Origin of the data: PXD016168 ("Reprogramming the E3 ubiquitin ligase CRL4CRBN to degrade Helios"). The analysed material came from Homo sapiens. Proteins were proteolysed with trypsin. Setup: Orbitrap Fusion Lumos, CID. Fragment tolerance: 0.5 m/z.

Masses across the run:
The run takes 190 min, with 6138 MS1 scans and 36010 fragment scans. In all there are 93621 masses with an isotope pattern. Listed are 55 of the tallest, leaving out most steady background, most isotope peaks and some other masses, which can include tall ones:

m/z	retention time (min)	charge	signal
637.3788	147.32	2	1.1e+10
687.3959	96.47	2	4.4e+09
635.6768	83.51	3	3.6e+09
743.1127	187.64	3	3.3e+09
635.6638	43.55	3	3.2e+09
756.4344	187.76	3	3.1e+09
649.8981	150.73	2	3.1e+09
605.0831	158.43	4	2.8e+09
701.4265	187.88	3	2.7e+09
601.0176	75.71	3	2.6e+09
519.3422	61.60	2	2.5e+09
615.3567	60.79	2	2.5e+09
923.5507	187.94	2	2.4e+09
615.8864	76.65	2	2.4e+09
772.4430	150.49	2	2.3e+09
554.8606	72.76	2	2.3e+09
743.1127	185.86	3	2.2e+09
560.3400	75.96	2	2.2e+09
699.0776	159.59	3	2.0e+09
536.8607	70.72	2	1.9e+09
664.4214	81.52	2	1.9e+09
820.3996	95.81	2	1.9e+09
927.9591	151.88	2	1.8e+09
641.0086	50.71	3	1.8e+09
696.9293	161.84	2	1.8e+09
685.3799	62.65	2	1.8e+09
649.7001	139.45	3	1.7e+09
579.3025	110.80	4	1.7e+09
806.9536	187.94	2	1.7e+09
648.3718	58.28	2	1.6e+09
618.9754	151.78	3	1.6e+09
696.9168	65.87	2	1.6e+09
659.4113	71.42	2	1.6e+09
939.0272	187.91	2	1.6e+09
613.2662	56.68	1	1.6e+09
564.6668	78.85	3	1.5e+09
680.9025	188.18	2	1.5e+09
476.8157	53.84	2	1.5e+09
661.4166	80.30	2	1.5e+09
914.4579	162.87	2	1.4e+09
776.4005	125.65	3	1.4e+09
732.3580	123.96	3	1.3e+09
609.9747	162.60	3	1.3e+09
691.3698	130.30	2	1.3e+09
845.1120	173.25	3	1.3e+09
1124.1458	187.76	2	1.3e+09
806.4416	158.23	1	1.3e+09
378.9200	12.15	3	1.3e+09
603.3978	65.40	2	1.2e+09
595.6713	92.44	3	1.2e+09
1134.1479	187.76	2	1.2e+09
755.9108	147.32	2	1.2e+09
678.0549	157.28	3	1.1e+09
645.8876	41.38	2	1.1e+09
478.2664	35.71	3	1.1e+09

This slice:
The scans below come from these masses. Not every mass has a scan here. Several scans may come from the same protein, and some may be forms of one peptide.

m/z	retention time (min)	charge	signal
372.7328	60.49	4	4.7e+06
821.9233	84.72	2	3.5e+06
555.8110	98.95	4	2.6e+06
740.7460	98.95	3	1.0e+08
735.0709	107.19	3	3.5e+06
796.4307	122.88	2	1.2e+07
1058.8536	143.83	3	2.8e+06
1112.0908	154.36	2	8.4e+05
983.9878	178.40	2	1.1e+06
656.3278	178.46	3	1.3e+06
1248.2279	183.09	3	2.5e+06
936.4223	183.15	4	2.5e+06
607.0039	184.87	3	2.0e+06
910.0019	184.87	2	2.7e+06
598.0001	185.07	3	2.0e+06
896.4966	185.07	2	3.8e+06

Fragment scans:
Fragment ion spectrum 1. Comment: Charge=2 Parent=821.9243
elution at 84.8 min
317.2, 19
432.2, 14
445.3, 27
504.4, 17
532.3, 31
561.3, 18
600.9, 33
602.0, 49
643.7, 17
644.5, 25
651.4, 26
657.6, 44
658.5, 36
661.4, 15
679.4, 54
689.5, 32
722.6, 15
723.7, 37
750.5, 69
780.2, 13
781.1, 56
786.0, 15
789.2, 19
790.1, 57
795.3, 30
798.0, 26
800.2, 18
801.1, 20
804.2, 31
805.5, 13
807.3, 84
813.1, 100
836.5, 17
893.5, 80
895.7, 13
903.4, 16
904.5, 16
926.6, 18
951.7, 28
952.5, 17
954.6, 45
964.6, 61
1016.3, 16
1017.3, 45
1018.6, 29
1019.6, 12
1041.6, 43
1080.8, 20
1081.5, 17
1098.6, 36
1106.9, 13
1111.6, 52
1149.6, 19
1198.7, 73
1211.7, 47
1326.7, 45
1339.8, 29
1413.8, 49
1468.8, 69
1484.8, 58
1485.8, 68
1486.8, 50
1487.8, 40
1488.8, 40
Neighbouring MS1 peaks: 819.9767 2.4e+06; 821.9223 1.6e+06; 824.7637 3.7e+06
Possible peptides: {"[+229.1629]-SQSFAGFSGLQER": "almost certain, 99%"}
Matched peaks: prec-18^2+ = 813.1; y8 = 893.5; y11 = 1198.7; b12 = 1468.8; b5 = 750.5; y9 = 964.6; b4 = 679.4; y10 = 1111.6; b10 = 1211.7; b7 = 954.6; y12 = 1326.7; b8 = 1041.6; b9 = 1098.6; y6 = 689.5; b3 = 532.3; b11 = 1339.8; b2 = 445.3; a4 = 651.4; b1 = 317.2; y7 = 836.5; a3 = 504.4; b4-18 = 661.4; y3 = 432.2

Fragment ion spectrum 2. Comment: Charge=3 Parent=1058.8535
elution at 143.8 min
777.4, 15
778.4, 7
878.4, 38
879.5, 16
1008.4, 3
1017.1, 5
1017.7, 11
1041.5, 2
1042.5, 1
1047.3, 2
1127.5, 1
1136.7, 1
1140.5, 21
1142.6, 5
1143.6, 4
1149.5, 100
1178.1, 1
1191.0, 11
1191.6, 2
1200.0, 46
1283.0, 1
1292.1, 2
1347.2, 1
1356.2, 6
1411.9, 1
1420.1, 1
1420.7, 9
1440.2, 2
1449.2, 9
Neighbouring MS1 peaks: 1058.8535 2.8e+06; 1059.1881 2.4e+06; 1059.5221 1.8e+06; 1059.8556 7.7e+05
Possible peptides: {"[+229.1629]-GLVEPVNVVDNGDGTHTVTYTPSQEGPY": "highly likely, 90%"}
Matched peaks: b20^2+ = 1149.5; b21^2+ = 1200.0; y8 = 878.4; b20-18^2+ or b20-17^2+ = 1140.5; y8 isotope = 879.5; y7 = 777.4; b21-18^2+ = 1191.0; b26^2+ = 1449.2; y7 isotope = 778.4; y10 = 1142.6; b18^2+ = 1017.1; y10 isotope = 1143.6; b18-18^2+ = 1008.4; b23^2+ = 1292.1; y9 = 1041.5; y9 isotope = 1042.5

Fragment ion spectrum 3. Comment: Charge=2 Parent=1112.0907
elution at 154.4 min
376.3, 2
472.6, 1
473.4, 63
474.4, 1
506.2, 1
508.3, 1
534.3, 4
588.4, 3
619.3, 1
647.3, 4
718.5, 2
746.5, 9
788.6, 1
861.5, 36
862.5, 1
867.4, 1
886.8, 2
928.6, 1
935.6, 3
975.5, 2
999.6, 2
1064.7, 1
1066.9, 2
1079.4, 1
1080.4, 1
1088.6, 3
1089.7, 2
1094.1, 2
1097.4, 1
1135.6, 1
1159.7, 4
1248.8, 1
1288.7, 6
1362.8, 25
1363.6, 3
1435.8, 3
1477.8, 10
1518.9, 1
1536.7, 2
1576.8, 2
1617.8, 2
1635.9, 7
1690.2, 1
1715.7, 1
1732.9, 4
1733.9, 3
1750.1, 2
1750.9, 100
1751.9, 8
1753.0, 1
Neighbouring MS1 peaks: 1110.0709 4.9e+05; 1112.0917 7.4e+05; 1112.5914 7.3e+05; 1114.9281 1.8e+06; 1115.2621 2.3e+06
Possible peptides: {"[+229.1629]-SGC[+57.0215]IVN[+0.9840]NLAEFTVDPK[+229.1629]": "highly likely, 95%"}
Matched peaks: b14 = 1750.9; y2 = 473.4; b6 = 861.5; y10 = 1362.8; y11 = 1477.8; b5 = 746.5; b14 isotope = 1751.9; b13 = 1635.9; b10 = 1288.7; b4 = 647.3; b14-18 = 1732.9; b9 = 1159.7; b3 = 534.3; b8 = 1088.6; y6 = 935.6; y3 = 588.4; b11 = 1435.8; y10 isotope = 1363.6; b12 = 1536.7; y12 = 1576.8; b7 = 975.5; b8 isotope = 1089.7; y1 = 376.3; b6 isotope = 862.5; y2 isotope = 474.4

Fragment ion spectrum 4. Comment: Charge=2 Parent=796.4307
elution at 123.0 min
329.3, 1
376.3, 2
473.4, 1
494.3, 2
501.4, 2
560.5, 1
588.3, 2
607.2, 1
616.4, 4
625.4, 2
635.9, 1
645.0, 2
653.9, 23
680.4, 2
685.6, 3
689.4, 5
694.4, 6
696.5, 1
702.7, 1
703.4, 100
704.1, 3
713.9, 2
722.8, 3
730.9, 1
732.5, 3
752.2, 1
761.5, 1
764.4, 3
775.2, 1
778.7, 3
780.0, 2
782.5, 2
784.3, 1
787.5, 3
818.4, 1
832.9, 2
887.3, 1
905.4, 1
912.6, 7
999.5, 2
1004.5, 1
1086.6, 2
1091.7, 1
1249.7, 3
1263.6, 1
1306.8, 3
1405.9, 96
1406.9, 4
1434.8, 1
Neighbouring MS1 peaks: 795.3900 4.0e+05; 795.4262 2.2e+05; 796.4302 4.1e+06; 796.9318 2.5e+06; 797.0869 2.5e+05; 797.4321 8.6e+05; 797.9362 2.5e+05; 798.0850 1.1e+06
Possible peptides: {"[+229.1629]-VTASGPGLSSYGVPA": "almost certain, 99%"}
Matched peaks: b13 = 1405.9; b12^2+ = 653.9; b8 = 912.6; b13 isotope = 1406.9; b11 = 1249.7; b12 = 1306.8; prec-18^2+ = 787.5; b9 = 999.5; b4 = 588.3; y7 = 680.4; b7-17 = 782.5

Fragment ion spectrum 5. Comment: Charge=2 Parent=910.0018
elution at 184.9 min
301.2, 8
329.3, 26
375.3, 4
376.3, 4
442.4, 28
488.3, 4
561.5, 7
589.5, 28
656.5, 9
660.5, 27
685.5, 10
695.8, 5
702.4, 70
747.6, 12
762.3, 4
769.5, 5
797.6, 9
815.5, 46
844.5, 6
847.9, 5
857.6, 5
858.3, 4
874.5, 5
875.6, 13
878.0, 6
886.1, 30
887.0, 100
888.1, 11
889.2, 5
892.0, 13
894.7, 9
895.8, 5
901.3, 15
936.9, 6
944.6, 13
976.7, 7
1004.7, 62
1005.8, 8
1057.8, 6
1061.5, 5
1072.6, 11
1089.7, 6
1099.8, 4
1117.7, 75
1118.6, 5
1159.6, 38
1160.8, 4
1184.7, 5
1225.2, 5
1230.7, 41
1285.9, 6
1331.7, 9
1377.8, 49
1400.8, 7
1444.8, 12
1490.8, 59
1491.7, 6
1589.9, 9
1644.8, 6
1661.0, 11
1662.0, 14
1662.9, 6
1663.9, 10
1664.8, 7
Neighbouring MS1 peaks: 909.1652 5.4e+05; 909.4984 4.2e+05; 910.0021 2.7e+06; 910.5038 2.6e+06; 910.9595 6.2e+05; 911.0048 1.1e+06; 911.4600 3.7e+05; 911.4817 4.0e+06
Possible peptides: {"[+229.1629]-VLFASQEIPAS[+27.9949]PFR": "highly likely, 90%"}
Matched peaks: b8 = 1117.7; y6 = 702.4; b7 = 1004.7; y13 = 1490.8; y12 = 1377.8; y7 = 815.5; y11 = 1230.7; y10 = 1159.6; b2 = 442.4; b3 = 589.5; b4 = 660.5; b1 = 329.3; prec-18^2+ = 901.3; b6 = 875.6; y8 = 944.6; b5 = 747.6; y9 = 1072.6; y6-17 = 685.5; a1 = 301.2; b7 isotope = 1005.8; a7 = 976.7; a3 = 561.5; b11 = 1400.8; y13 isotope = 1491.7; a8 = 1089.7; b13 = 1644.8; b10 = 1285.9; b8 isotope = 1118.6; b6-18 = 857.6; b8-18 = 1099.8

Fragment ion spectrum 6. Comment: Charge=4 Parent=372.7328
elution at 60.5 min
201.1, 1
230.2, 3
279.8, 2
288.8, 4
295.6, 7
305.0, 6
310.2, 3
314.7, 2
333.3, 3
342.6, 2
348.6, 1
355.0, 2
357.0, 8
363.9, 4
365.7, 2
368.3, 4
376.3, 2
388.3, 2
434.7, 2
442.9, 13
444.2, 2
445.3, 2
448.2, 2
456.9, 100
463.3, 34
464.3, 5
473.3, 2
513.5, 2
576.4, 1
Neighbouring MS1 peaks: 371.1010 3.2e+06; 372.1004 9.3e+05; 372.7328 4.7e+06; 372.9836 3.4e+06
Possible peptides: {"[+229.1629]-RLEFHISK[+229.1629]": "almost certain, 99%"}
Matched peaks: b5^2+ = 456.9; y2 = 463.3; y2 isotope = 464.3; y3^2+ = 288.8

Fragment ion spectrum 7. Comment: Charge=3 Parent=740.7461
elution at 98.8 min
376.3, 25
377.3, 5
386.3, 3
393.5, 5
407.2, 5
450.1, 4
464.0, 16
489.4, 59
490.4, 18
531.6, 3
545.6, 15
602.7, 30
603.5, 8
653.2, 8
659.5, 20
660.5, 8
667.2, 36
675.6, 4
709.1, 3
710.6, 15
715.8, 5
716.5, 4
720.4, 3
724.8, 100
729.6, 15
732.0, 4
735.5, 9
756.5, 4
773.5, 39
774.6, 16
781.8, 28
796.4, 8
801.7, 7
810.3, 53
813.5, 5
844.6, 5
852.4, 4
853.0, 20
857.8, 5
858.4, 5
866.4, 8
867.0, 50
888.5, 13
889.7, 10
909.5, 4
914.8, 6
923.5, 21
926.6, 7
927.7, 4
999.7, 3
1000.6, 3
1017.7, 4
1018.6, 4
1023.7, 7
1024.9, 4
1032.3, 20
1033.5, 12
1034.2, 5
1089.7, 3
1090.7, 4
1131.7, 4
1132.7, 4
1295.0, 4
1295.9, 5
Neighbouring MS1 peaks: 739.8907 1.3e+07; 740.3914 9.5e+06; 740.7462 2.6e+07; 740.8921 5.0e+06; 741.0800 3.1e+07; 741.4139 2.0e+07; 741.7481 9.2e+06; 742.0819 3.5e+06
Possible peptides: {"[+229.1629]-RGPC[+57.0215]IIYNEDNGIIK[+229.1629]": "almost certain, 99%"}
Matched peaks: b10^2+ = 724.8; y2 = 489.4; b12^2+ = 810.3; y5 = 773.5; b9^2+ = 667.2; b8^2+ = 602.7; b11^2+ = 781.8; y1 = 376.3; y4 = 659.5; y2 isotope = 490.4; y5 isotope = 774.6; b6^2+ = 464.0; b7^2+ = 545.6; y6 = 888.5; y4 isotope = 660.5; b13^2+ = 866.4; b6 = 926.6; y1 isotope = 377.3; b5 = 813.5; y8 = 1131.7; b6 isotope = 927.7; y7 = 1017.7; y5-17 = 756.5; b7 = 1089.7; b1 = 386.3

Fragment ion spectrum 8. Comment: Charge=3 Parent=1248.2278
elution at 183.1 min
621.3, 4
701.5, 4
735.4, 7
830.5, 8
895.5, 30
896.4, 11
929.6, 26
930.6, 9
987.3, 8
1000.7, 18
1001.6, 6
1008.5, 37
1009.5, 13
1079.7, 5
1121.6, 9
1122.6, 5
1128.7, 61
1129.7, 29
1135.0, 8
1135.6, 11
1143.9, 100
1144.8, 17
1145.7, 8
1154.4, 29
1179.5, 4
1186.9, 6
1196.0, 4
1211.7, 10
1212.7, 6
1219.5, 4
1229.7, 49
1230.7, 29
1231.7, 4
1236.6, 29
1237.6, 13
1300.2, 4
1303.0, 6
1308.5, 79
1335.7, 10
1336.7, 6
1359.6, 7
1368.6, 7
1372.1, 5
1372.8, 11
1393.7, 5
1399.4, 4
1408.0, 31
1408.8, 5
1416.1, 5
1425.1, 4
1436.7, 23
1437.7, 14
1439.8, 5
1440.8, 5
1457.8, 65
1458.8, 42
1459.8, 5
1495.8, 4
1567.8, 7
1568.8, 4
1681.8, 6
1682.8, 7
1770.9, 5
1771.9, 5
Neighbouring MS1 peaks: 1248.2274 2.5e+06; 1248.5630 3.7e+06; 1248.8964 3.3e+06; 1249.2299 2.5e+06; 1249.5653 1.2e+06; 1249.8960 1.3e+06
Possible peptides: {"[+229.1629]-QLDDEVAQTPMPSEYQNMTVDILC[+57.0215]NDC[+57.0215]NGR": "almost certain, 99%"}
Matched peaks: y19^2+ = 1143.9; y22^2+ = 1308.5; b11 = 1457.8; b8 = 1128.7; b9 = 1229.7; b11 isotope = 1458.8; y8 = 1008.5; y24^2+ = 1408.0; y7 = 895.5; b9 isotope = 1230.7; b8 isotope = 1129.7; b18^2+ = 1154.4; y10 = 1236.6; b6 = 929.6; y12 = 1436.7; b7 = 1000.7; y12 isotope = 1437.7; y8 isotope = 1009.5; y10 isotope = 1237.6; y7 isotope = 896.4; b9-18 = 1211.7; y11 = 1335.7; y9 = 1121.6; b6 isotope = 930.6; b5 = 830.5; y16^2+ = 987.3; y6 = 735.4; y14 isotope = 1682.8; y13 = 1567.8; y11 isotope = 1336.7; y14 = 1681.8; b7 isotope = 1001.6; b11-18 = 1439.8; b14 isotope = 1771.9; y9 isotope = 1122.6; b14 = 1770.9; b17-18^2+ = 1079.7; y23^2+ = 1372.1; b4 = 701.5; y10-17 = 1219.5; y13 isotope = 1568.8; y5 = 621.3; b24-18^2+ = 1495.8

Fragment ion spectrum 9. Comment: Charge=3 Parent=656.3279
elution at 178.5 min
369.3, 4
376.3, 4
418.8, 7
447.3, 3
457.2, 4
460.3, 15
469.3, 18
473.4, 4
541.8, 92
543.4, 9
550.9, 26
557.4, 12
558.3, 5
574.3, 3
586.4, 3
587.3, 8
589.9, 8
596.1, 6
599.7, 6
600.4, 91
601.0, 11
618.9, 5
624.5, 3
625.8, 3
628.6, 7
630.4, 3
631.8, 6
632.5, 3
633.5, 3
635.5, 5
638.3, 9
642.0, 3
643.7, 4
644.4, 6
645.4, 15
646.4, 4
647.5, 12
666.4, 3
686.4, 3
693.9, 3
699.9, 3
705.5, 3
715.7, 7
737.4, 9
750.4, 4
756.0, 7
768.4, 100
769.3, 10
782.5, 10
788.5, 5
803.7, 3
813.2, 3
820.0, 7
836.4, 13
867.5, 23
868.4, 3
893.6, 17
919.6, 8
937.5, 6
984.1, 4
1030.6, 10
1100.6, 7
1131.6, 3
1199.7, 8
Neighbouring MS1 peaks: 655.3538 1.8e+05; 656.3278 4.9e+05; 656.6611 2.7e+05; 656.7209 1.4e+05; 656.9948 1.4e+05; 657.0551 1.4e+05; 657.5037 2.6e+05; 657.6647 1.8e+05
Possible peptides: {"[+229.1629]-DGTYAVTYVPLTAGM[+15.9949]Y": "almost certain, 99%"}
Matched peaks: y7 = 768.4; b8-18^2+ = 541.8; b9^2+ = 600.4; b8^2+ = 550.9; y8 = 867.5; b7^2+ = 469.3; b15^2+ = 893.6; b6 = 836.4; y7 isotope = 769.3; b13-18^2+ = 782.5; y9 = 1030.6; b5 = 737.4; a4 = 638.3; b7-18 = 919.6; b9 = 1199.7; b8 = 1100.6; b12^2+ = 756.0; b14^2+ = 820.0; b7 = 937.5; y4 = 457.2; y7-18 = 750.4; y8 isotope = 868.4; b11^2+ = 705.5; y10 = 1131.6; b4 = 666.4

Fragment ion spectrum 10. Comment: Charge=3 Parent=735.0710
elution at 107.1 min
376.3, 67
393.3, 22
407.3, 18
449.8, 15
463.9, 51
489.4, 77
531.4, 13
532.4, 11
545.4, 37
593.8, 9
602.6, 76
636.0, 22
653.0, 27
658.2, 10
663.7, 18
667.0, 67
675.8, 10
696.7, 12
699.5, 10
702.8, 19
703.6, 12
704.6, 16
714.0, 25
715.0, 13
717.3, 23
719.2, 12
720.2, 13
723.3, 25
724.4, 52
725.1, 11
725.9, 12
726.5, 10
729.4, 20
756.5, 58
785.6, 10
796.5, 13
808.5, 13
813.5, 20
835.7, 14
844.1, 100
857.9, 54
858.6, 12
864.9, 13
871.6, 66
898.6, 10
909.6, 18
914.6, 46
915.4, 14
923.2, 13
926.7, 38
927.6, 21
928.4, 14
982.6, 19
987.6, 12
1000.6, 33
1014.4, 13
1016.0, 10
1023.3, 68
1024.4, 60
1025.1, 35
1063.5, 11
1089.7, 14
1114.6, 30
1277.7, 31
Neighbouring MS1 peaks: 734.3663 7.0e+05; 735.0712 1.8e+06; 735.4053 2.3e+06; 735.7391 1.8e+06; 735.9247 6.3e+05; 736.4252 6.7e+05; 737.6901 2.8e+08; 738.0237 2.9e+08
Relative to scan 7, the neutral mass is about 17.03 Da lighter. The peaks in common include that scan's b6, b6^2+, b7, b7^2+, b9^2+, b10^2+, y1 and y2. Moved by the same mass, divided by the ion's charge: scan 7's b13^2+ to 857.9, y5 to 756.5, y6 to 871.6, y7 to 1000.6, y8 to 1114.6.
Possible peptides: {"[+229.1629]-RGPC[+57.0215]IIYNEDN[-17.0265]GIIK[+229.1629]": "more likely than not, 70%"}
Matched peaks: y2 = 489.4; b8^2+ or y3 = 602.6; y1 = 376.3; b9^2+ = 667.0; y6 = 871.6; y5 = 756.5; b13^2+ = 857.9; b10^2+ = 724.4; b6^2+ = 463.9; b14^2+ = 914.6; b6 = 926.7; b7^2+ = 545.4; y7 = 1000.6; y9 = 1277.7; y8 = 1114.6; b6 isotope = 927.6; b5 = 813.5; prec-18^3+ = 729.4; y7-18 = 982.6; b5^2+ = 407.3; y14^2+ or b6-17 = 909.6; b7 = 1089.7; b5-17 = 796.5; a5 = 785.6; b9-18^2+ = 658.2; a6 = 898.6

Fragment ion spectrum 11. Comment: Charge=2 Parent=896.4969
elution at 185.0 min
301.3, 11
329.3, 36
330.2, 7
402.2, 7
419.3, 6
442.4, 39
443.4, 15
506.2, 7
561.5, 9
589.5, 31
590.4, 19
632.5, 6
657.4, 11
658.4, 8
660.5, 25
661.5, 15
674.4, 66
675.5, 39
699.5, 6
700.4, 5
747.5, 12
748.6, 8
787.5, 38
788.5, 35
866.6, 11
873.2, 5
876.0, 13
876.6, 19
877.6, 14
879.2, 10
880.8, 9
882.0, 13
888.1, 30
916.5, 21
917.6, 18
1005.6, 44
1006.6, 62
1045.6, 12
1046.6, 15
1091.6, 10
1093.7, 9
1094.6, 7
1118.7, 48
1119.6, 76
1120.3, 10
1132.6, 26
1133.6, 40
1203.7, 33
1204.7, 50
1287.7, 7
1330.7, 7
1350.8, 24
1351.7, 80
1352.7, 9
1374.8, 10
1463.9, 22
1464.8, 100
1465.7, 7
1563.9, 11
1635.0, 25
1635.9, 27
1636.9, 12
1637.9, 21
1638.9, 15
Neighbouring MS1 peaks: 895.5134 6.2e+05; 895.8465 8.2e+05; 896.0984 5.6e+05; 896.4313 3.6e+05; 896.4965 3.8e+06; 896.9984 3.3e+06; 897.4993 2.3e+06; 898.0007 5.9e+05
Relative to scan 5, this peptide measures about 27.01 Da lighter. The peaks in common include that scan's b1, b2, b3, b4 and b5. Shifted by that mass: scan 5's y9 to 1045.6, y10 to 1132.6, y11 to 1203.7, y12 to 1350.8, y13 to 1463.9.
Possible peptides: {"[+229.1629]-VLFASQ[+0.9840]EIPASPFR": "almost certain, 99%"}
Matched peaks: y6 = 674.4; b8 = 1118.7; b7 = 1005.6; b2 = 442.4; y7 = 787.5; b1 = 329.3; y11 = 1203.7; b3 = 589.5; y10 = 1132.6; b4 = 660.5; y12 = 1350.8; y13 = 1463.9; y8 = 916.5; b6 = 876.6; b2 isotope = 443.4; b5 = 747.5; y9 = 1045.6; a1 = 301.3; y6-17 = 657.4; a3 = 561.5; y3-17 = 402.2; y4 = 506.2; y3 = 419.3; a4 = 632.5

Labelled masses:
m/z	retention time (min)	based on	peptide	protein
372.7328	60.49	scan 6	[+229.1629]-RLEFHISK[+229.1629]	RIPOR2
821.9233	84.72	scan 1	[+229.1629]-SQSFAGFSGLQER	RIPOR2
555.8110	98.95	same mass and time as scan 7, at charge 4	[+229.1629]-RGPC[+57.0215]IIYNEDNGIIK[+229.1629]	RPL4
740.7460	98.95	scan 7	[+229.1629]-RGPC[+57.0215]IIYNEDNGIIK[+229.1629]	RPL4
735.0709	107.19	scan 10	[+229.1629]-RGPC[+57.0215]IIYNEDN[-17.0265]GIIK[+229.1629] (uncertain)	RPL4, if the peptide is right
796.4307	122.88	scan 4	[+229.1629]-VTASGPGLSSYGVPA	FLNB
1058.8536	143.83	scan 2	[+229.1629]-GLVEPVNVVDNGDGTHTVTYTPSQEGPY	FLNB
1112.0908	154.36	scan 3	[+229.1629]-SGC[+57.0215]IVN[+0.9840]NLAEFTVDPK[+229.1629]	FLNB
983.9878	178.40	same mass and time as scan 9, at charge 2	[+229.1629]-DGTYAVTYVPLTAGM[+15.9949]Y	FLNB
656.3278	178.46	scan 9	[+229.1629]-DGTYAVTYVPLTAGM[+15.9949]Y	FLNB
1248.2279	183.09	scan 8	[+229.1629]-QLDDEVAQTPMPSEYQNMTVDILC[+57.0215]NDC[+57.0215]NGR	RCHY1
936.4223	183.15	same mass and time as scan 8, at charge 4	[+229.1629]-QLDDEVAQTPMPSEYQNMTVDILC[+57.0215]NDC[+57.0215]NGR	RCHY1
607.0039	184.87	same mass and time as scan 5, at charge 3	[+229.1629]-VLFASQEIPAS[+27.9949]PFR	FLNB
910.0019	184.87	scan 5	[+229.1629]-VLFASQEIPAS[+27.9949]PFR	FLNB
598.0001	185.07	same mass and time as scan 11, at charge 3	[+229.1629]-VLFASQ[+0.9840]EIPASPFR	FLNB
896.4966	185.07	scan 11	[+229.1629]-VLFASQ[+0.9840]EIPASPFR	FLNB

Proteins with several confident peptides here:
- Scans 1 and 6: 2 peptides of Rho family-interacting cell polarization regulator 2 (RIPOR2, Q9Y4F9). These scans cover residues 19-31 and 131-138 of its 1068 residues.
- Scans 2, 3, 4, 5, 9 and 11: 5 peptides of Filamin-B (FLNB, O75369). These scans cover residues 658-673, 823-836, 1187-1202, 1464-1491 and 1520-1534 of its 2602 residues.